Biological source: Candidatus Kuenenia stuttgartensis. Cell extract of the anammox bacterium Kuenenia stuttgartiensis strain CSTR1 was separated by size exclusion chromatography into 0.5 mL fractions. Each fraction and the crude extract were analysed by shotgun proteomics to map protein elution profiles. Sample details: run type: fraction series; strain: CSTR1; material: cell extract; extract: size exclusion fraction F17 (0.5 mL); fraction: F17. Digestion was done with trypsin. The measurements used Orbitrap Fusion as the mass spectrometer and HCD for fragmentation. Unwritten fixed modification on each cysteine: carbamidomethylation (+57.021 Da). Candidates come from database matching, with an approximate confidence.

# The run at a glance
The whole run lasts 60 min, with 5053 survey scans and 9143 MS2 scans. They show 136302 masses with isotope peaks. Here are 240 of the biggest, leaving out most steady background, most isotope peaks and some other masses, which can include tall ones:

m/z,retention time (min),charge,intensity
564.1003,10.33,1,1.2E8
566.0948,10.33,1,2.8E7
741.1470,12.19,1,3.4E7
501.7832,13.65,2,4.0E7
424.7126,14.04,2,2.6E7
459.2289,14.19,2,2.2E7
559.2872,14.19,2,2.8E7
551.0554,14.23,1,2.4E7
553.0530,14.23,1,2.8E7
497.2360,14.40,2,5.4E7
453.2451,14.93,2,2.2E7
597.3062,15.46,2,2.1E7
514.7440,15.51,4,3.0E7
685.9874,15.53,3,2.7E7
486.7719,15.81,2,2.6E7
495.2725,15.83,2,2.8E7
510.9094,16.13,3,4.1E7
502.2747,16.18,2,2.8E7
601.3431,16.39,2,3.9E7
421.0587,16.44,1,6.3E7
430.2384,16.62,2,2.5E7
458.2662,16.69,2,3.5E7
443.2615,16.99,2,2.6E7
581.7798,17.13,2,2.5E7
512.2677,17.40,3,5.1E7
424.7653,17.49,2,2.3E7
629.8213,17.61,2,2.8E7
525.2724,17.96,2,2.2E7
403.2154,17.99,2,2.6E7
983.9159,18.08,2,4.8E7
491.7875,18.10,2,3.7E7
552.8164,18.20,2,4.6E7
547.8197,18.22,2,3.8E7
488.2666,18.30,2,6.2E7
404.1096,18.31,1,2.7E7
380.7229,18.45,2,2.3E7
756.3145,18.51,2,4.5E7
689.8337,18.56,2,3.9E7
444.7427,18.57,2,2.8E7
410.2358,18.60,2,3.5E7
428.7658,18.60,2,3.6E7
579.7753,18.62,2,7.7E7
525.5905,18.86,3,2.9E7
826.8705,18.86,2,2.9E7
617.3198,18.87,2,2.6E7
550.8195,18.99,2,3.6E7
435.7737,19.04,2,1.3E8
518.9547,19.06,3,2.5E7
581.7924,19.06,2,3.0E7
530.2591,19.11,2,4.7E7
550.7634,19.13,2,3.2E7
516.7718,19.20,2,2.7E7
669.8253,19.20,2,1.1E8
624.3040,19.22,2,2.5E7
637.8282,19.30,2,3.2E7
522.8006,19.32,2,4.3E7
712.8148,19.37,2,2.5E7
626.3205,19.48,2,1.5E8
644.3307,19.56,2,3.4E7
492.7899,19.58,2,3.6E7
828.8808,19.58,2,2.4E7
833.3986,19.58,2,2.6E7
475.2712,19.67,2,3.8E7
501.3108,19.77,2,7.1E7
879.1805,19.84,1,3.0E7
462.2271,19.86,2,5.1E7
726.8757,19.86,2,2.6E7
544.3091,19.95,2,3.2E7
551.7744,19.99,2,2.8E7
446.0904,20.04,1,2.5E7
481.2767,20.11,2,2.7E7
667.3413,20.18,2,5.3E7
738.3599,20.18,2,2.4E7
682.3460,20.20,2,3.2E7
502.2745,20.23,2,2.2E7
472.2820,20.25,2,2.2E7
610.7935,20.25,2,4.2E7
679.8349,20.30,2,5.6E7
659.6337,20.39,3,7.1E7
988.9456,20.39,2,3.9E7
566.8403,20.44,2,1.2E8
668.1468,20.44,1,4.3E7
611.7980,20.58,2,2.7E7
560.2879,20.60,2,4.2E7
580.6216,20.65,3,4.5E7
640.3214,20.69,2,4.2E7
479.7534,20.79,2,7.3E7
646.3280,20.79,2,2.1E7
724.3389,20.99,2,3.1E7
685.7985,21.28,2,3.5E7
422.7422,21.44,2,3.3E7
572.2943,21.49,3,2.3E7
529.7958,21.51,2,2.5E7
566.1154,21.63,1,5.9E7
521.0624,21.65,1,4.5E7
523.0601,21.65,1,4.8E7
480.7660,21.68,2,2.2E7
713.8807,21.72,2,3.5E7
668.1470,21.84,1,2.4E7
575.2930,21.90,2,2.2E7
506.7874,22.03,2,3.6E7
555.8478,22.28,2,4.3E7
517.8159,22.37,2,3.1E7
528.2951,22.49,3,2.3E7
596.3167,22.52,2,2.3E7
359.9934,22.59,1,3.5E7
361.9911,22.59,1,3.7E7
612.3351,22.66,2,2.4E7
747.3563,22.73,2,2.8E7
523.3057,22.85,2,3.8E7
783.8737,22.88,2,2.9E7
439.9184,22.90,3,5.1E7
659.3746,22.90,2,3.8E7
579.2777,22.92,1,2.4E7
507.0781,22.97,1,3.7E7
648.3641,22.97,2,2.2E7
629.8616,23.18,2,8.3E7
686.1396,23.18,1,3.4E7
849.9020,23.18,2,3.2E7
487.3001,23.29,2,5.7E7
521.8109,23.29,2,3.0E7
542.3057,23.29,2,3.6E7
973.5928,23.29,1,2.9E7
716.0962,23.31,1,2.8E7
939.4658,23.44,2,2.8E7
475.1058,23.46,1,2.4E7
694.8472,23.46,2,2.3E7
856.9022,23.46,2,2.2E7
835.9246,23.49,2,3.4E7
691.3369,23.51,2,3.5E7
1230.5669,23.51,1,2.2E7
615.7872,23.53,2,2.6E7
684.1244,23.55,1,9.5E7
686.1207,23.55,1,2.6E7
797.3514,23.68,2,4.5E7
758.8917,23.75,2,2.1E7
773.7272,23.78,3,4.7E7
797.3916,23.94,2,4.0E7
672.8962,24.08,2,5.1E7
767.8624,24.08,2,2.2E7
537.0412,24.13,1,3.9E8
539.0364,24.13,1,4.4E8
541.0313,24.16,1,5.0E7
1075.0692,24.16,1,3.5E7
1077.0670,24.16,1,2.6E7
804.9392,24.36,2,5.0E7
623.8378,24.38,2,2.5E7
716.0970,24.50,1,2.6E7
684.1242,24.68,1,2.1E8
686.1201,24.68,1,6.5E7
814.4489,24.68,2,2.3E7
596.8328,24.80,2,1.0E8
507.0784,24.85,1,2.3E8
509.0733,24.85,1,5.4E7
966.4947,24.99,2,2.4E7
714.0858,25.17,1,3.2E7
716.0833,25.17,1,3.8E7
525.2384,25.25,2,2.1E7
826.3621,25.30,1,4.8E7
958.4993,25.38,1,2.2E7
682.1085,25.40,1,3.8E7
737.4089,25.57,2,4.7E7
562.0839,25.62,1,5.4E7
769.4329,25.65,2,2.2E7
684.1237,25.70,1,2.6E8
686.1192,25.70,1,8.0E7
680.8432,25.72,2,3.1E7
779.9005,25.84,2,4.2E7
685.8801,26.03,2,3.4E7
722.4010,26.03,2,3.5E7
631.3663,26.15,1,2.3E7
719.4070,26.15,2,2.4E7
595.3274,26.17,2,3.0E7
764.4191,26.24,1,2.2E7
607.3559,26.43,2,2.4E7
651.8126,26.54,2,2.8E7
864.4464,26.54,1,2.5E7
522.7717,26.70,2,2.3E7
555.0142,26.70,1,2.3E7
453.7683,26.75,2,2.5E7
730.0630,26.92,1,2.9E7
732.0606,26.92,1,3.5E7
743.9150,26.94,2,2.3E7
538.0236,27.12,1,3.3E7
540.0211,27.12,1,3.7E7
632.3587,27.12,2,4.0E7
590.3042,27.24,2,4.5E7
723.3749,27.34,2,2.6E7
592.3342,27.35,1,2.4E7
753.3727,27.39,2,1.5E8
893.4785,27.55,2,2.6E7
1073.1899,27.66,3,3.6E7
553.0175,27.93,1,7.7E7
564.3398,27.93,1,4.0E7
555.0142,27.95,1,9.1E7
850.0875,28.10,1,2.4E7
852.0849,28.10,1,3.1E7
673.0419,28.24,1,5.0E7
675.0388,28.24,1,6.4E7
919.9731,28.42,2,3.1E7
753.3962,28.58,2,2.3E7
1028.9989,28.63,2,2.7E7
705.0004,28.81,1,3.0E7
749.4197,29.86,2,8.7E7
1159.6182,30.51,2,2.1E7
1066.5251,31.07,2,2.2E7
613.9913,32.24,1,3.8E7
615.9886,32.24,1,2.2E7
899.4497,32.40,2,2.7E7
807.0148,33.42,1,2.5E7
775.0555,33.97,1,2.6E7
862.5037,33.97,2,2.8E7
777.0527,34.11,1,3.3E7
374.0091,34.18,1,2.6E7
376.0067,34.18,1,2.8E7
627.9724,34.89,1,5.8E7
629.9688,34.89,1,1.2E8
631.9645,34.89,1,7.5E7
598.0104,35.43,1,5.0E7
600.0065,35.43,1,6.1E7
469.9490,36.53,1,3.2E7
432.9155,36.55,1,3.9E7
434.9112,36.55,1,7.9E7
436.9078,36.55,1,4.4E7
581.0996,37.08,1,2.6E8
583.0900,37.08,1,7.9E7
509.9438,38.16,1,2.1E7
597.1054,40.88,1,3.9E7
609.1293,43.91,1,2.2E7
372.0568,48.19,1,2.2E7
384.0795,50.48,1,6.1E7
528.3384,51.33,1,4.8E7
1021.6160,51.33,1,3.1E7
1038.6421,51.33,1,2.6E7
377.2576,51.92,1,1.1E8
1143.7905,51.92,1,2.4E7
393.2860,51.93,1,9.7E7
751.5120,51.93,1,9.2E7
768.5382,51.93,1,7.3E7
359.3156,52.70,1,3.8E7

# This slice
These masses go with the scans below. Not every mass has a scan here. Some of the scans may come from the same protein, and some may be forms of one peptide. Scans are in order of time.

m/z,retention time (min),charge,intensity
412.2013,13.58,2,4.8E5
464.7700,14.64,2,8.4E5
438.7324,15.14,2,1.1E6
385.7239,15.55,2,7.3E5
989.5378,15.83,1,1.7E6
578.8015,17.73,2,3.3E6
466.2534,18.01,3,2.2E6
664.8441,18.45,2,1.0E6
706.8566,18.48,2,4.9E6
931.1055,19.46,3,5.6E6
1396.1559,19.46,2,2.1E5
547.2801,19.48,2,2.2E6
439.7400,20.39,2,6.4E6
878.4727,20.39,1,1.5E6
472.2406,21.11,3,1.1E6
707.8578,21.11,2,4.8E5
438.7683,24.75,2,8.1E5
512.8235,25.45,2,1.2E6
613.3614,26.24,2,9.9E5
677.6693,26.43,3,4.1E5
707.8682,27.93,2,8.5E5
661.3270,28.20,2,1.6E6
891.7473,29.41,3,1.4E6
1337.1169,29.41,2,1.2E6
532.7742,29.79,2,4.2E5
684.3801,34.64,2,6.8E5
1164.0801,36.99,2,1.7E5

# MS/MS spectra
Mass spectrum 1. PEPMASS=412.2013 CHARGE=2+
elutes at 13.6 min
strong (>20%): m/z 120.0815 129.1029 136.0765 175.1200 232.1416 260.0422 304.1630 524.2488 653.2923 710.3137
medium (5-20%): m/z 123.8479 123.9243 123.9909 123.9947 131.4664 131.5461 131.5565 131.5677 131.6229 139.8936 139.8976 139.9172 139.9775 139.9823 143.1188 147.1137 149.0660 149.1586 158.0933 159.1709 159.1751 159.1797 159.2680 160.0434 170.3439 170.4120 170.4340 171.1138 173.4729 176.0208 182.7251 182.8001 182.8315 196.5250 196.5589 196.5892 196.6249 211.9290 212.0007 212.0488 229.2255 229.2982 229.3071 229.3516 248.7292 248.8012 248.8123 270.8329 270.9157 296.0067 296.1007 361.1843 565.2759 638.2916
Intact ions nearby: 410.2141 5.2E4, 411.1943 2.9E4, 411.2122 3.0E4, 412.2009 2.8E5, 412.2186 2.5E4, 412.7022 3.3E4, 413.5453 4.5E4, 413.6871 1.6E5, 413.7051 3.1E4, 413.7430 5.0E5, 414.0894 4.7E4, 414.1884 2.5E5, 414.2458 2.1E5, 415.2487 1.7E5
Sequences that fit:
1. LGEYEGR (99%)
From: Methionine--tRNA ligase (metG, Q1PYG9, Kuenenia stuttgartiensis)
Identified fragments: 175.1200 is y1, 232.1416 is y2, 361.1843 is y3, 524.2488 is y4, 653.2923 is y5, 710.3137 is y6, 171.1138 is b2, 158.0933 is y1-NH3, 143.1188 is a2, 136.0765 is imm. Y

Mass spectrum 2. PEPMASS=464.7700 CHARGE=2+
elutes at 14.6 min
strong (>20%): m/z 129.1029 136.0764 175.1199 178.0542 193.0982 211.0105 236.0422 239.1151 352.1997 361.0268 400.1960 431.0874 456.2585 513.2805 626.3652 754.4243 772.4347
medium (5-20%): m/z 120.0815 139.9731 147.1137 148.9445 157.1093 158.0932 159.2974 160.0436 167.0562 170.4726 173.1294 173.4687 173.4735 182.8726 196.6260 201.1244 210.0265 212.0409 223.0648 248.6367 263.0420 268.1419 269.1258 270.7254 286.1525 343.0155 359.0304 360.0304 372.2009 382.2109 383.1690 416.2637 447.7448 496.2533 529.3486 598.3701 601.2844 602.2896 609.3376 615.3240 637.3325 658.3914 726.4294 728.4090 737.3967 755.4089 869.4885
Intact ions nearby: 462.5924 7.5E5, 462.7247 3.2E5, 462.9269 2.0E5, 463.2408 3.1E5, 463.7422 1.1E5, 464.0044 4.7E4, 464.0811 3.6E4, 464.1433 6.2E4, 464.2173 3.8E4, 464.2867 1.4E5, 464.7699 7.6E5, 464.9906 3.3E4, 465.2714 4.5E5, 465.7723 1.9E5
Sequences that fit:
1. RNEILQR (99%)
From: Methionine--tRNA ligase (metG, Q1PYG9, Kuenenia stuttgartiensis)
Identified fragments: 175.1199 is y1, 416.2637 is y3, 529.3486 is y4, 658.3914 is y5, 772.4347 is y6, 400.1960 is b3, 513.2805 is b4, 626.3652 is b5, 754.4243 is b6, 157.1093 is y1-H2O, 158.0932 is y1-NH3, 286.1525 is y2-NH3, 755.4089 is y6-NH3, 383.1690 is b3-NH3, 496.2533 is b4-NH3, 609.3376 is b5-NH3, 737.3967 is b6-NH3, 372.2009 is a3, 598.3701 is a5, 726.4294 is a6, 456.2585 is p-NH3++

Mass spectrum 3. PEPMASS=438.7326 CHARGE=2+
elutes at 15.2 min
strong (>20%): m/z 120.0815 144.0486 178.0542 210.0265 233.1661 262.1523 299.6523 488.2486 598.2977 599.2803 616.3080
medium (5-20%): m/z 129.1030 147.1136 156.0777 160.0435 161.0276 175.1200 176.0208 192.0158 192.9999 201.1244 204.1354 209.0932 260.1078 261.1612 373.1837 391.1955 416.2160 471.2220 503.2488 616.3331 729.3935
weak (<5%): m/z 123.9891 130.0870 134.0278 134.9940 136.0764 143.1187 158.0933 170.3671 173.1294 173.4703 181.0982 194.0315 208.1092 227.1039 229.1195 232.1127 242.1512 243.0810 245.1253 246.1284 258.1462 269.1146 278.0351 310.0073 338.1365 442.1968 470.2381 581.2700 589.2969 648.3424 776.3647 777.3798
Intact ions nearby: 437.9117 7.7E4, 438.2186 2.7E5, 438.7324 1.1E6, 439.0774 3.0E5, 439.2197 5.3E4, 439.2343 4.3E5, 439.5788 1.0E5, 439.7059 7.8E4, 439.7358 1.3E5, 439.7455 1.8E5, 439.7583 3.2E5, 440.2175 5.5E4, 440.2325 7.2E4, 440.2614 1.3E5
Sequences that fit:
1. FIQPESR (99%)
From: Methionine--tRNA ligase (metG, Q1PYG9, Kuenenia stuttgartiensis)
Identified fragments: 175.1200 is y1, 262.1523 is y2, 391.1955 is y3, 488.2486 is y4, 616.3080 is y5, 729.3935 is y6, 261.1612 is b2, 158.0933 is y1-NH3, 245.1253 is y2-NH3, 373.1837 is y3-H2O, 470.2381 is y4-H2O, 471.2220 is y4-NH3, 599.2803 is y5-NH3, 299.6523 is y5-H2O++, 233.1661 is a2, 209.0932 is int PE-H2O, 227.1039 is int PE, 242.1512 is int IQ, 442.1968 is int QPES, 120.0815 is imm. F

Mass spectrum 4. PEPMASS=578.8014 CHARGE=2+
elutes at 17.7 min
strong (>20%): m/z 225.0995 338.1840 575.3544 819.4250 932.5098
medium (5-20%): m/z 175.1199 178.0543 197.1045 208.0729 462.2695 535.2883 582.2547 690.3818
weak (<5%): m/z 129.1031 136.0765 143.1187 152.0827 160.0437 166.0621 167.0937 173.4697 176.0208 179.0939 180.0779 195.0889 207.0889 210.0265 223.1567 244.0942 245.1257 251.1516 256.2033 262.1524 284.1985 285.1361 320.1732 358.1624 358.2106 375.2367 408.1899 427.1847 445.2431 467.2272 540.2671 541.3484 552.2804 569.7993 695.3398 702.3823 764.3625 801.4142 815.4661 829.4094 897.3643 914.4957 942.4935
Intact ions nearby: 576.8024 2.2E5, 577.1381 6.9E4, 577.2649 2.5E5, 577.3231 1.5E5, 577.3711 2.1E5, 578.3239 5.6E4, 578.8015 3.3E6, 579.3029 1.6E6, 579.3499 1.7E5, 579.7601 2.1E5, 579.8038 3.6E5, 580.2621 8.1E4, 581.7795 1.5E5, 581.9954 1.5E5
Sequences that fit:
1. SHIEDISISR (99%)
From: Methionine--tRNA ligase (metG, Q1PYG9, Kuenenia stuttgartiensis)
Identified fragments: 175.1199 is y1, 262.1524 is y2, 375.2367 is y3, 462.2695 is y4, 575.3544 is y5, 690.3818 is y6, 819.4250 is y7, 932.5098 is y8, 535.2883 is y9++, 225.0995 is b2, 338.1840 is b3, 467.2272 is b4, 582.2547 is b5, 695.3398 is b6, 245.1257 is y2-NH3, 358.2106 is y3-NH3, 445.2431 is y4-NH3, 801.4142 is y7-H2O, 914.4957 is y8-H2O, 207.0889 is b2-H2O, 320.1732 is b3-H2O, 764.3625 is b7-H2O, 197.1045 is a2, 569.7993 is p-H2O++, 223.1567 is int HI-CO, 251.1516 is int HI, 358.1624 is int IED

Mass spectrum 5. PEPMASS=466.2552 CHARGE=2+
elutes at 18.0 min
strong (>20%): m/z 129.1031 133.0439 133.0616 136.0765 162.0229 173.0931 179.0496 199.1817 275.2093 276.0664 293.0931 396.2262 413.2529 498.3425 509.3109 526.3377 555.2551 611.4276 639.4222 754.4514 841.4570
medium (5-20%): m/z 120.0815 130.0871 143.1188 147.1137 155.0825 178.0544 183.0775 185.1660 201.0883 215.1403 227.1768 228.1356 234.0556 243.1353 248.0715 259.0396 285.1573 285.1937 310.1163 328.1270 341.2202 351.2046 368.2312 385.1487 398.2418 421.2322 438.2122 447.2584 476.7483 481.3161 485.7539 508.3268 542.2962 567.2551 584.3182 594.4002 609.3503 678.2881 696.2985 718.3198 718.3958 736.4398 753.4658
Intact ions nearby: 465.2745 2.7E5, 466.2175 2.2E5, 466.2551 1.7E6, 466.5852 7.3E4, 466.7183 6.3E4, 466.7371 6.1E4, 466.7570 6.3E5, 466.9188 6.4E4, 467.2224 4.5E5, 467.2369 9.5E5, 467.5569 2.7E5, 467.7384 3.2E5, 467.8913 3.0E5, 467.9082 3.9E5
Sequences that fit: unidentified

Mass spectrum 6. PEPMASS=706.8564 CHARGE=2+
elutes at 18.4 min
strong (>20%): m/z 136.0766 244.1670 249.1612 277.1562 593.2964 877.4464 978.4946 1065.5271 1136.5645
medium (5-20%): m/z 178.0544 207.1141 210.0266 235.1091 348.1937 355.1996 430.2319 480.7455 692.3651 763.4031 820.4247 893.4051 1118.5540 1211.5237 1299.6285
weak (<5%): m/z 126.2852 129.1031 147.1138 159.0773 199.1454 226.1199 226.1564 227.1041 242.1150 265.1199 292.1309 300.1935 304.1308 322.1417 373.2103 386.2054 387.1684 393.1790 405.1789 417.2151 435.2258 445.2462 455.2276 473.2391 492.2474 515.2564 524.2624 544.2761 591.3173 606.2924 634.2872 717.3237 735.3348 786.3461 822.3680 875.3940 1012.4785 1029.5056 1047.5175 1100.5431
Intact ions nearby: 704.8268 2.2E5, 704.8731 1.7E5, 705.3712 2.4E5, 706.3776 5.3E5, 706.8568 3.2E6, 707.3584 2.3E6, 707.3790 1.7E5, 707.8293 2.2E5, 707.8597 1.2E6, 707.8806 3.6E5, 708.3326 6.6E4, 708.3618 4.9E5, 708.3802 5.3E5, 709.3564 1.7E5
Sequences that fit: no reliable match

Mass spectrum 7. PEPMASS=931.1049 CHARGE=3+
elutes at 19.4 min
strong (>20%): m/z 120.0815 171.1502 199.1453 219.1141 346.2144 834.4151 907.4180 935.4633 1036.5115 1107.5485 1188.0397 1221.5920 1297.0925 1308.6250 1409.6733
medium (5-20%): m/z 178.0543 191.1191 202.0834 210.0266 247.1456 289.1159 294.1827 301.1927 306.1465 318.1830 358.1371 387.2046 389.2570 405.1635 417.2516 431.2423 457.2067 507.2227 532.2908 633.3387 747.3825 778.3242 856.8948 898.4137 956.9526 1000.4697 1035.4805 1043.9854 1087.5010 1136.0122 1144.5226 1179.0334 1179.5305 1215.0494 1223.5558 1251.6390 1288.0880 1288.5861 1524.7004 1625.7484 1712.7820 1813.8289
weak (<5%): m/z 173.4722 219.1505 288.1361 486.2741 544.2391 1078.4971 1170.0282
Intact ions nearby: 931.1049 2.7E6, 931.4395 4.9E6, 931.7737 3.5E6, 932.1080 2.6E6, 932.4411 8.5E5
Sequences that fit:
1. VVFASNSSSVTSTDTSNATTSNTTHFK (99%)
From: S-layer protein (KsCSTR_09970, A0A6G7GLF5, Kuenenia stuttgartiensis)
Identified fragments: 294.1827 is y2, 431.2423 is y3, 532.2908 is y4, 633.3387 is y5, 747.3825 is y6, 834.4151 is y7, 935.4633 is y8, 1036.5115 is y9, 1107.5485 is y10, 1221.5920 is y11, 1308.6250 is y12, 1409.6733 is y13, 1524.7004 is y14, 1625.7484 is y15, 1712.7820 is y16, 856.8948 is y16++, 1813.8289 is y17, 907.4180 is y17++, 956.9526 is y18++, 1000.4697 is y19++, 1043.9854 is y20++, 1087.5010 is y21++, 1144.5226 is y22++, 1188.0397 is y23++, 1223.5558 is y24++, 1297.0925 is y25++, 199.1453 is b2, 346.2144 is b3, 417.2516 is b4, 898.4137 is y17-H2O++, 1035.4805 is y20-NH3++, 1078.4971 is y21-H2O++, 1136.0122 is y22-NH3++, 1179.0334 is y23-H2O++, 1179.5305 is y23-NH3++, 1215.0494 is y24-NH3++, 1288.0880 is y25-H2O++, 1288.5861 is y25-NH3++, 486.2741 is b5-H2O, 171.1502 is a2, 389.2570 is a4, 191.1191 is int FA-CO, 202.0834 is int SN, 219.1141 is int FA, 219.1505 is int VF-CO, 247.1456 is int VF, 288.1361 is int FAS-H2O, 289.1159 is int SNS, 306.1465 is int FAS, 318.1830 is int VFA, 405.1635 is int TSTD, 120.0815 is imm. F

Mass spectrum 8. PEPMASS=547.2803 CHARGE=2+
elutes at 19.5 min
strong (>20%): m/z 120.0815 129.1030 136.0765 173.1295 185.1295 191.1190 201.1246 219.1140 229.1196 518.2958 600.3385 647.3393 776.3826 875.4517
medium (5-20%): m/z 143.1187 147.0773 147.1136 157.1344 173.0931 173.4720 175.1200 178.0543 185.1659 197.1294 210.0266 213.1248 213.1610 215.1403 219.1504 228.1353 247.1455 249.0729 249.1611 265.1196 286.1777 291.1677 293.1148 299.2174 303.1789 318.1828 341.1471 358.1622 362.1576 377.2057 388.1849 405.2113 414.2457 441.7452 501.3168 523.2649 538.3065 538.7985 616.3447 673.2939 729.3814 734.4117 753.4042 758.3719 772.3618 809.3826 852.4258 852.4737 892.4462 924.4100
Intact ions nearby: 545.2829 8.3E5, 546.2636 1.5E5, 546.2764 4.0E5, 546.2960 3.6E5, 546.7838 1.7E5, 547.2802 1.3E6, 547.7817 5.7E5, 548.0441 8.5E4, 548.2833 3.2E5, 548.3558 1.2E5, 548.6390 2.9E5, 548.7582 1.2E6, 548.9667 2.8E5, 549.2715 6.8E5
Sequences that fit:
1. AFVEELNSGK (99%)
From: DNA gyrase subunit B (gyrB_2, A0A2C9CG64, Kuenenia stuttgartiensis)
Identified fragments: 147.1136 is y1, 291.1677 is y3, 405.2113 is y4, 518.2958 is y5, 647.3393 is y6, 776.3826 is y7, 875.4517 is y8, 219.1140 is b2, 318.1828 is b3, 129.1030 is y1-H2O, 388.1849 is y4-NH3, 758.3719 is y7-H2O, 191.1190 is a2, 201.1246 is int VE-CO, 219.1504 is int FV-CO, 228.1353 is int LN, 229.1196 is int VE, 247.1455 is int FV, 358.1622 is int VEE, 120.0815 is imm. F

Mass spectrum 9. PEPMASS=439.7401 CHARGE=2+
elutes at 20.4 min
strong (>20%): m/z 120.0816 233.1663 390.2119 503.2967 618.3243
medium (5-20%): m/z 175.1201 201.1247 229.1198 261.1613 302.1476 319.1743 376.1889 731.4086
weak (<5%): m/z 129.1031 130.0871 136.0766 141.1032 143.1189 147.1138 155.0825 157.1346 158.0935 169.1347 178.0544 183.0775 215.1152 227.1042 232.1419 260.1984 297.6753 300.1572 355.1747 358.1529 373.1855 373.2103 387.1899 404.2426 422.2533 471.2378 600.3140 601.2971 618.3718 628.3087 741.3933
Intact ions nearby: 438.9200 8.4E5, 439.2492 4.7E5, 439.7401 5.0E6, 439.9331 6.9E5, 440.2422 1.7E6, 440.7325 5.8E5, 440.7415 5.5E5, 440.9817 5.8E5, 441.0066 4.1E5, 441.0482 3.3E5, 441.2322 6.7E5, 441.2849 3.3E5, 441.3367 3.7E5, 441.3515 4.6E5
Sequences that fit:
1. FIESIGGR (90%)
From: NgoFVII family restriction endonuclease (KSMBR1_1876, A0A2C9CFE6, Kuenenia stuttgartiensis)
Identified fragments: 175.1201 is y1, 232.1419 is y2, 618.3243 is y6, 731.4086 is y7, 261.1613 is b2, 158.0935 is y1-NH3, 215.1152 is y2-NH3, 600.3140 is y6-H2O, 601.2971 is y6-NH3, 233.1663 is a2, 201.1247 is int SI, 387.1899 is int ESIG, 120.0816 is imm. F

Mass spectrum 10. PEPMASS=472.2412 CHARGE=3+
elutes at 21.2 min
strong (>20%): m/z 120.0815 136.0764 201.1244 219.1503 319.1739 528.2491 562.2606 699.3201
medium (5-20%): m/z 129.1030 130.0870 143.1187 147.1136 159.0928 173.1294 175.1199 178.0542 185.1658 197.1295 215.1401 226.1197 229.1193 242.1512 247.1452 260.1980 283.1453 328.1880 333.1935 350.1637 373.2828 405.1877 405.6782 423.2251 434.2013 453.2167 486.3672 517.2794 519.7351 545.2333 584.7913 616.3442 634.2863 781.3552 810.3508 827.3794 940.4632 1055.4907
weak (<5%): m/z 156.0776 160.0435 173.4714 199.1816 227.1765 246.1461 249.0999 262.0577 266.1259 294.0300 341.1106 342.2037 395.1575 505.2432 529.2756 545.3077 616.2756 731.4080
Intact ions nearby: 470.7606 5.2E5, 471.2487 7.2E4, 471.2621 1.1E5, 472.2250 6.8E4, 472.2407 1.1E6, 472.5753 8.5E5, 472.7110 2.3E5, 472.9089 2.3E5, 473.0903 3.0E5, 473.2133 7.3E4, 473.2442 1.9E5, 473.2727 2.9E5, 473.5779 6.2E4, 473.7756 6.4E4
Sequences that fit:
1. FVIDLQHQDGSR (99%)
From: S-layer protein (KsCSTR_09970, A0A6G7GLF5, Kuenenia stuttgartiensis)
Identified fragments: 175.1199 is y1, 319.1739 is y3, 434.2013 is y4, 562.2606 is y5, 699.3201 is y6, 350.1637 is y6++, 827.3794 is y7, 940.4632 is y8, 1055.4907 is y9, 528.2491 is y9++, 584.7913 is y10++, 247.1452 is b2, 545.2333 is y5-NH3, 810.3508 is y7-NH3, 405.1877 is y7-H2O++, 405.6782 is y7-NH3++, 519.7351 is y9-NH3++, 219.1503 is a2, 201.1244 is int ID-CO, 229.1193 is int ID, 242.1512 is int LQ, 266.1259 is int QH, 328.1880 is int VID, 342.2037 is int IDL, 120.0815 is imm. F

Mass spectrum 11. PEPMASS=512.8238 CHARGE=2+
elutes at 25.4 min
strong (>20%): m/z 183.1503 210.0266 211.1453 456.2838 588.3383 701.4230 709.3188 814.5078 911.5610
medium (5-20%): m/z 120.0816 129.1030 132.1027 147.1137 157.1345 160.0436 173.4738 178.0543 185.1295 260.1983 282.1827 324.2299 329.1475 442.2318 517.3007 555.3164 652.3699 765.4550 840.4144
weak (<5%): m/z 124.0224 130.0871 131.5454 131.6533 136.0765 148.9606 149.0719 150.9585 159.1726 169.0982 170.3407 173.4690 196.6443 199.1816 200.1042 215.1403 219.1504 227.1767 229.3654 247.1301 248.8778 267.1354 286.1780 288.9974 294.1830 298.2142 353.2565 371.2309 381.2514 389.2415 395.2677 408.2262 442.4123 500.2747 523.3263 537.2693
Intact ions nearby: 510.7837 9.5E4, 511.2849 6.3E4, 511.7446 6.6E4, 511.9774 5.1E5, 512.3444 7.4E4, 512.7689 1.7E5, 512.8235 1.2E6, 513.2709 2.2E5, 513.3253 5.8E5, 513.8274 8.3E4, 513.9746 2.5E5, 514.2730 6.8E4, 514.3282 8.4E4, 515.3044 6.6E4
Sequences that fit:
1. IPLIAQELK (99%)
From: ATP-dependent Clp protease ATP-binding subunit ClpX (ClpX, Q1PWN7, Kuenenia stuttgartiensis)
Identified fragments: 147.1137 is y1, 260.1983 is y2, 389.2415 is y3, 517.3007 is y4, 588.3383 is y5, 701.4230 is y6, 814.5078 is y7, 911.5610 is y8, 456.2838 is y8++, 211.1453 is b2, 324.2299 is b3, 765.4550 is b7, 129.1030 is y1-H2O, 130.0871 is y1-NH3, 371.2309 is y3-H2O, 500.2747 is y4-NH3, 183.1503 is a2, 157.1345 is int IA-CO, 185.1295 is int IA, 199.1816 is int LI-CO, 200.1042 is int AQ, 227.1767 is int LI, 298.2142 is int LIA, 329.1475 is int AQE, 395.2677 is int PLIA, 442.2318 is int IAQE, 523.3263 is int PLIAQ, 652.3699 is int PLIAQE

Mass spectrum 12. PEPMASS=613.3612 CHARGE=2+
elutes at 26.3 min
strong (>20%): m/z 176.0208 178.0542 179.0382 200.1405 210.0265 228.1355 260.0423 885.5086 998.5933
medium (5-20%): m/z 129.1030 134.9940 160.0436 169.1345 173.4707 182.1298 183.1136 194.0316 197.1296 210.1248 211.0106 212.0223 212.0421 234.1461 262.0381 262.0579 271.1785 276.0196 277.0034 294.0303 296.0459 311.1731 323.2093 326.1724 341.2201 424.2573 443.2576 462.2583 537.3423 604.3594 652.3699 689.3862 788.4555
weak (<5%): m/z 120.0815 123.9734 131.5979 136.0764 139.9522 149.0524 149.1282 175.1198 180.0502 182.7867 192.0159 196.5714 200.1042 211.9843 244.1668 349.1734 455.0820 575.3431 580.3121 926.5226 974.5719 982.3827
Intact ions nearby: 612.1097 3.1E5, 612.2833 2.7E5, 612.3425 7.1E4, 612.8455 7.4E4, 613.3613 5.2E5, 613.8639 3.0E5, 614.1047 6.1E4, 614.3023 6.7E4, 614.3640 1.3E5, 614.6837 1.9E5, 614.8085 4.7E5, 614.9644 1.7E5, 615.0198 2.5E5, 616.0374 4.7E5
Sequences that fit:
1. QVIPVNLLDSK (99%)
From: S-adenosylmethionine synthase (metK, Q1PUK4, Kuenenia stuttgartiensis)
Identified fragments: 234.1461 is y2, 349.1734 is y3, 462.2583 is y4, 575.3431 is y5, 689.3862 is y6, 788.4555 is y7, 885.5086 is y8, 443.2576 is y8++, 998.5933 is y9, 228.1355 is b2, 341.2201 is b3, 537.3423 is b5, 129.1030 is y1-H2O, 210.1248 is b2-H2O, 323.2093 is b3-H2O, 974.5719 is b9-H2O, 200.1405 is a2, 604.3594 is p-H2O++, 311.1731 is int PVN, 424.2573 is int IPVN, 652.3699 is int PVNLLD

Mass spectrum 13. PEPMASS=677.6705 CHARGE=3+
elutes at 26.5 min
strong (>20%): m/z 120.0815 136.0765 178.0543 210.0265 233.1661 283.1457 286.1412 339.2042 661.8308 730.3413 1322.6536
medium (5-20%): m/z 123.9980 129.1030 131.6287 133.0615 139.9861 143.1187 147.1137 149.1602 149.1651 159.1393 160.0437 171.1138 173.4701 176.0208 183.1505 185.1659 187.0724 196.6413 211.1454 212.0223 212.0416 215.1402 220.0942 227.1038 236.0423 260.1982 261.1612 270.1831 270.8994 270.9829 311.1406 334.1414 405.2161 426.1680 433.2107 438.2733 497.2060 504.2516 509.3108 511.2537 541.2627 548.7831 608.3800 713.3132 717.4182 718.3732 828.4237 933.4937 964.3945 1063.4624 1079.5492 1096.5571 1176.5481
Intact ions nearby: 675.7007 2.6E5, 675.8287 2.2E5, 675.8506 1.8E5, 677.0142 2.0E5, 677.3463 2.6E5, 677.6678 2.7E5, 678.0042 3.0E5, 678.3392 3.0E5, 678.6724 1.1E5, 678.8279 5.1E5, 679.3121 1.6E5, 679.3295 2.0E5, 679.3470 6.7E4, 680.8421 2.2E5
Sequences that fit:
1. YFDAVIPEYSEKDDVLK (99%)
From: Methionine--tRNA ligase (metG, Q1PYG9, Kuenenia stuttgartiensis)
Identified fragments: 147.1137 is y1, 260.1982 is y2, 717.4182 is y6, 933.4937 is y8, 1096.5571 is y9, 548.7831 is y9++, 1322.6536 is y11, 661.8308 is y11++, 718.3732 is y12++, 311.1406 is b2, 426.1680 is b3, 497.2060 is b4, 129.1030 is y1-H2O, 283.1457 is a2, 143.1187 is int AV-CO, 171.1138 is int AV, 183.1505 is int IP-CO, 187.0724 is int DA, 211.1454 is int IP, 227.1038 is int PE, 286.1412 is int DAV, 334.1414 is int FDA, 433.2107 is int FDAV, 120.0815 is imm. F, 136.0765 is imm. Y

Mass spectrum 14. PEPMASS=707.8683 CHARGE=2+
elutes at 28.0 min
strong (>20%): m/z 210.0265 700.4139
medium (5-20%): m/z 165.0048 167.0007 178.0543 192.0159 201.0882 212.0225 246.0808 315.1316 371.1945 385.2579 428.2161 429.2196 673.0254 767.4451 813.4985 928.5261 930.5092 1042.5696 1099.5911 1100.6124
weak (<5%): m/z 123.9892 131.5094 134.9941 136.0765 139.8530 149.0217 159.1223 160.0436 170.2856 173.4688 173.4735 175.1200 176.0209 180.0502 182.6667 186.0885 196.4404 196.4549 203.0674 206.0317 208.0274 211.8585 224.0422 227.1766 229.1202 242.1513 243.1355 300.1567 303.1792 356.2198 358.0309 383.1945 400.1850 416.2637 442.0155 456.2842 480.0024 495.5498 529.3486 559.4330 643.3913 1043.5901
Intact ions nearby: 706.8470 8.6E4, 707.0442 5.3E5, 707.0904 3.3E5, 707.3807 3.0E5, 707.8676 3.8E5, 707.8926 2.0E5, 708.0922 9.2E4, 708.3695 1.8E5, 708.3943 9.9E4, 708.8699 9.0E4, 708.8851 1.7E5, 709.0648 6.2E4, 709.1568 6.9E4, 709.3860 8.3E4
Sequences that fit:
1. SDLGNDLGNLLQR (99%)
From: Methionine--tRNA ligase (metG, Q1PYG9, Kuenenia stuttgartiensis)
Identified fragments: 175.1200 is y1, 303.1792 is y2, 416.2637 is y3, 529.3486 is y4, 643.3913 is y5, 700.4139 is y6, 813.4985 is y7, 928.5261 is y8, 1042.5696 is y9, 1099.5911 is y10, 203.0674 is b2

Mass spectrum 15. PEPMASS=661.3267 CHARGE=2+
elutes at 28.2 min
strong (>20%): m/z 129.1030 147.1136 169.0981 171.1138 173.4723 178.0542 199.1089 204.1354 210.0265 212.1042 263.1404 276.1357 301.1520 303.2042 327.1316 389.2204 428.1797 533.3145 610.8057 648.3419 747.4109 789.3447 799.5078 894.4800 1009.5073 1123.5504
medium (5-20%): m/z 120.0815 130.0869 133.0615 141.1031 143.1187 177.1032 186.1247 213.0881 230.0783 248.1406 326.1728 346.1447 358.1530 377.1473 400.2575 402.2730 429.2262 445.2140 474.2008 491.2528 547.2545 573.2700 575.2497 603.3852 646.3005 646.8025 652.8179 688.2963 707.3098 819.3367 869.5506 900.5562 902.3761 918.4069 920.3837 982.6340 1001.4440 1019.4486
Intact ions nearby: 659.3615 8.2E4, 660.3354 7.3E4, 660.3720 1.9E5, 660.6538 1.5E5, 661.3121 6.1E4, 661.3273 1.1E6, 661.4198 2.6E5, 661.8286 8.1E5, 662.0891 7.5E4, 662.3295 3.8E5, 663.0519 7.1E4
Sequences that fit:
1. TPNDFVDMVVGK (99%)
From: Methionine--tRNA ligase (metG, Q1PYG9, Kuenenia stuttgartiensis)
Identified fragments: 147.1136 is y1, 204.1354 is y2, 303.2042 is y3, 402.2730 is y4, 533.3145 is y5, 648.3419 is y6, 747.4109 is y7, 894.4800 is y8, 1009.5073 is y9, 1123.5504 is y10, 610.8057 is y11++, 199.1089 is b2, 428.1797 is b4, 575.2497 is b5, 789.3447 is b7, 920.3837 is b8, 1019.4486 is b9, 129.1030 is y1-H2O, 130.0869 is y1-NH3, 186.1247 is y2-H2O, 902.3761 is b8-H2O, 1001.4440 is b9-H2O, 171.1138 is a2, 547.2545 is a5, 652.8179 is p-NH3++, 212.1042 is int PN, 230.0783 is int ND, 327.1316 is int PND, 346.1447 is int VDM, 377.1473 is int NDF, 445.2140 is int VDMV, 474.2008 is int PNDF, 573.2700 is int PNDFV, 688.2963 is int PNDFVD, 120.0815 is imm. F

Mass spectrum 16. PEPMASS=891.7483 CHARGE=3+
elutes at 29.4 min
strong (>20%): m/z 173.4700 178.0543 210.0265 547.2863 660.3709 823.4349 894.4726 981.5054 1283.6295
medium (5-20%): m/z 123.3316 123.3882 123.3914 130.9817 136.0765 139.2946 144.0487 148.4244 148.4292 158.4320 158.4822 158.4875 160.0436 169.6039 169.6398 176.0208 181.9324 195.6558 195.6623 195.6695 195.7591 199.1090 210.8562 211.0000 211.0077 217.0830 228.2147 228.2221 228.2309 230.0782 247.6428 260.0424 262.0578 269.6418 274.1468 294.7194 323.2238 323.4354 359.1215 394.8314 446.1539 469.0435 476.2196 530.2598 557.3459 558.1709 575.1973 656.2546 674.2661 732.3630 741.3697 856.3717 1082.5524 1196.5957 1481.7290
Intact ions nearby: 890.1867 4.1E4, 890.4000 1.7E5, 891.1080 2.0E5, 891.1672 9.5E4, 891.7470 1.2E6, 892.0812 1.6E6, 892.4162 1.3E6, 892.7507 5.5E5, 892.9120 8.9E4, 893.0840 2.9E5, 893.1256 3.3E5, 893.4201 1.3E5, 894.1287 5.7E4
Sequences that fit:
1. DTNDEVSLFGNPTSNTSAYLPSSTR (99%)
From: S-layer protein (KsCSTR_09970, A0A6G7GLF5, Kuenenia stuttgartiensis)
Identified fragments: 547.2863 is y5, 274.1468 is y5++, 660.3709 is y6, 823.4349 is y7, 894.4726 is y8, 981.5054 is y9, 1082.5524 is y10, 1196.5957 is y11, 1283.6295 is y12, 1481.7290 is y14, 741.3697 is y14++, 217.0830 is b2, 446.1539 is b4, 575.1973 is b5, 674.2661 is b6, 530.2598 is y5-NH3, 732.3630 is y14-H2O++, 558.1709 is b5-NH3, 656.2546 is b6-H2O, 856.3717 is b8-H2O, 199.1090 is int PT, 230.0782 is int ND, 359.1215 is int NDE, 136.0765 is imm. Y

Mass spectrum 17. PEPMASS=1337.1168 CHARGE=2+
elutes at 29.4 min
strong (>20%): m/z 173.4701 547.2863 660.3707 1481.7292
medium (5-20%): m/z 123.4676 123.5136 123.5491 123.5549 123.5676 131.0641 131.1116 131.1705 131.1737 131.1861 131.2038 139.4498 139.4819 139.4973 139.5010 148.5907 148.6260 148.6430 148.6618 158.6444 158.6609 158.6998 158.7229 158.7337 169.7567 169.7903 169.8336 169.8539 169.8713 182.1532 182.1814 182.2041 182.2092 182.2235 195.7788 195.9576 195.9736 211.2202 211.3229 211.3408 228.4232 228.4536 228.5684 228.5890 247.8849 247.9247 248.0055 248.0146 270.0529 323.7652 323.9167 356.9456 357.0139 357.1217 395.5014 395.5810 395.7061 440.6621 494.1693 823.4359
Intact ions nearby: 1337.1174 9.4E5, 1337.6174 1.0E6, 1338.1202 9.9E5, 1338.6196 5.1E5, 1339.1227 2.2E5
The same neutral mass as scan 16, at another charge and at about the same time. The peaks in common include that scan's y5, y6, y7 and y14.
Sequences that fit:
1. DTNDEVSLFGNPTSNTSAYLPSSTR (60%)
From: S-layer protein (KsCSTR_09970, A0A6G7GLF5, Kuenenia stuttgartiensis), if the peptide is right
Identified fragments: 547.2863 is y5, 660.3707 is y6, 823.4359 is y7, 1481.7292 is y14

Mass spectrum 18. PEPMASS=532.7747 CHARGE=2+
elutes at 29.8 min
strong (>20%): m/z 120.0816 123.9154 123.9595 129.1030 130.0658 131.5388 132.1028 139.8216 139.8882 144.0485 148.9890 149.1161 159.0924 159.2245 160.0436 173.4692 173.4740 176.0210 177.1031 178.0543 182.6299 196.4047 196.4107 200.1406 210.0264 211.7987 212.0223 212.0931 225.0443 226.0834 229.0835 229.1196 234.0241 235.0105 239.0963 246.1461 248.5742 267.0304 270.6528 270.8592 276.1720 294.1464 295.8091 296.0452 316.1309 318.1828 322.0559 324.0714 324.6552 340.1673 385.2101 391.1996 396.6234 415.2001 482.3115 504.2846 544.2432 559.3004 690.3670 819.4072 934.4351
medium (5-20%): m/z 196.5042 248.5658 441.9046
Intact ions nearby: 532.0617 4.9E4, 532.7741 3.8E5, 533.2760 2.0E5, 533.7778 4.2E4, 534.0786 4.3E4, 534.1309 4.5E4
Sequences that fit:
1. FKDLWENL (99%)
From: Methionine--tRNA ligase (metG, Q1PYG9, Kuenenia stuttgartiensis)
Identified fragments: 132.1028 is y1, 246.1461 is y2, 276.1720 is b2, 391.1996 is b3, 504.2846 is b4, 690.3670 is b5, 819.4072 is b6, 229.1196 is y2-NH3, 544.2432 is y4-NH3, 415.2001 is int DLW, 120.0816 is imm. F, 159.0924 is imm. W

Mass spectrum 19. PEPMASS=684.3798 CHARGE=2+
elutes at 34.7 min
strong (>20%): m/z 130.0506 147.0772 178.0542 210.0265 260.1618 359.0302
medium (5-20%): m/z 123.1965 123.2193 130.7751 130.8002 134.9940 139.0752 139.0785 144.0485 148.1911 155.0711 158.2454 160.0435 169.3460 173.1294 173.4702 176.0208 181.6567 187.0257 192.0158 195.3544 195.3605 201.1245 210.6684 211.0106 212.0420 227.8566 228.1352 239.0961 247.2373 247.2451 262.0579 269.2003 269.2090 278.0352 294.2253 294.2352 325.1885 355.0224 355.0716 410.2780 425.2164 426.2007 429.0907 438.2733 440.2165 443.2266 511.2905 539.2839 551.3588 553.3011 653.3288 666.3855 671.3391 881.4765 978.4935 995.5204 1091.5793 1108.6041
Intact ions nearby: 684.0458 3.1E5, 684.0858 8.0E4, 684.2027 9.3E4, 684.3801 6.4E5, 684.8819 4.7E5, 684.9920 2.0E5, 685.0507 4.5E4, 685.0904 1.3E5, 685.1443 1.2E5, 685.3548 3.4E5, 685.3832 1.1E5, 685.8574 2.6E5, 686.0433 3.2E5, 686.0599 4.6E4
Sequences that fit:
1. SLGNAIDPLNIIQ (99%)
From: Methionine--tRNA ligase (metG, Q1PYG9, Kuenenia stuttgartiensis)
Identified fragments: 147.0772 is y1, 260.1618 is y2, 201.1245 is b2, 443.2266 is b5, 671.3391 is b7, 881.4765 is b9, 995.5204 is b10, 1108.6041 is b11, 130.0506 is y1-NH3, 425.2164 is b5-H2O, 426.2007 is b5-NH3, 539.2839 is b6-NH3, 653.3288 is b7-H2O, 978.4935 is b10-NH3, 1091.5793 is b11-NH3, 173.1294 is a2, 325.1885 is int PLN, 438.2733 is int PLNI, 440.2165 is int DPLN, 551.3588 is int PLNII

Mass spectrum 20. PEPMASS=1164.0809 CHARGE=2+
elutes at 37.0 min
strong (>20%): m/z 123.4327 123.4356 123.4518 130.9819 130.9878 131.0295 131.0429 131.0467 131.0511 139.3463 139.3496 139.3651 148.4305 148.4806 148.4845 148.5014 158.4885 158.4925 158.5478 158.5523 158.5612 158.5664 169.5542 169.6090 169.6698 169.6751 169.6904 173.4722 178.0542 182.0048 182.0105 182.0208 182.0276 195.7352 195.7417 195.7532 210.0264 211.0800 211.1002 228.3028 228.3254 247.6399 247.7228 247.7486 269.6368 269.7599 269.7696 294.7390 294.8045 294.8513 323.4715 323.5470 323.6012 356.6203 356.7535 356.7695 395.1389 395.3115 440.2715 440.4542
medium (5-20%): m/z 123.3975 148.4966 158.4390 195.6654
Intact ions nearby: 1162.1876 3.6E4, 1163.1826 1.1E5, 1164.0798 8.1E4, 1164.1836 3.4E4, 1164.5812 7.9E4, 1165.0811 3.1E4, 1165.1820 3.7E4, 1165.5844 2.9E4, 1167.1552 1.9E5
Sequences that fit: unknown

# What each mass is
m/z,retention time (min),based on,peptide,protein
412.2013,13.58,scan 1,LGEYEGR,metG
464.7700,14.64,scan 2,RNEILQR,metG
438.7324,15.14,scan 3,FIQPESR,metG
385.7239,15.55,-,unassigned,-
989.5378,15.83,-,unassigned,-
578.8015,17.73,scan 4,SHIEDISISR,metG
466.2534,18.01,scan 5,unassigned,-
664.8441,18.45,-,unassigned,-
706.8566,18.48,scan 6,unassigned,-
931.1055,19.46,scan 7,VVFASNSSSVTSTDTSNATTSNTTHFK,S-layer protein (A0A6G7GLF5)
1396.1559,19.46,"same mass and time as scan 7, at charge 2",VVFASNSSSVTSTDTSNATTSNTTHFK,S-layer protein (A0A6G7GLF5)
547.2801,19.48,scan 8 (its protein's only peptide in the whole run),AFVEELNSGK,DNA gyrase subunit B (A0A2C9CG64) (rests on one peptide)
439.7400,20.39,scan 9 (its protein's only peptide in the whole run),FIESIGGR,NgoFVII family restriction endonuclease (A0A2C9CFE6) (rests on one peptide)
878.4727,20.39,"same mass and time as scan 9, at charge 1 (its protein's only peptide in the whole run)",FIESIGGR,NgoFVII family restriction endonuclease (A0A2C9CFE6) (rests on one peptide)
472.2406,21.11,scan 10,FVIDLQHQDGSR,S-layer protein (A0A6G7GLF5)
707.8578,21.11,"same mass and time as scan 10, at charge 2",FVIDLQHQDGSR,S-layer protein (A0A6G7GLF5)
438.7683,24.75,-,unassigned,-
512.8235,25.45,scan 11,IPLIAQELK,ClpX
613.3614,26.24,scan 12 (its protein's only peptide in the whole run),QVIPVNLLDSK,metK (rests on one peptide)
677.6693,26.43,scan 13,YFDAVIPEYSEKDDVLK,metG
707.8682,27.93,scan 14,SDLGNDLGNLLQR,metG
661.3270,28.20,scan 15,TPNDFVDMVVGK,metG
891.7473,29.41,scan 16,DTNDEVSLFGNPTSNTSAYLPSSTR,S-layer protein (A0A6G7GLF5)
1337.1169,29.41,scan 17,DTNDEVSLFGNPTSNTSAYLPSSTR (uncertain),"S-layer protein (A0A6G7GLF5), if the peptide is right"
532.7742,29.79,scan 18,FKDLWENL,metG
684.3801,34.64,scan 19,SLGNAIDPLNIIQ,metG
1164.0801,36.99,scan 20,unassigned,-

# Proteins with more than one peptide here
- Scans 1, 2, 3, 4, 13, 14, 15, 18 and 19: 9 peptides of Methionine--tRNA ligase (metG, Q1PYG9, Kuenenia stuttgartiensis). These scans cover residues 67-86, 120-126, 181-194, 197-206, 300-312, 346-358 and 366-382 of its 520 residues.
- Scans 7, 10 and 16: 3 peptides of S-layer protein (KsCSTR_09970, A0A6G7GLF5, Kuenenia stuttgartiensis). These scans cover residues 394-418, 571-582 and 932-958 of its 1563 residues. Scan 17 may belong here too.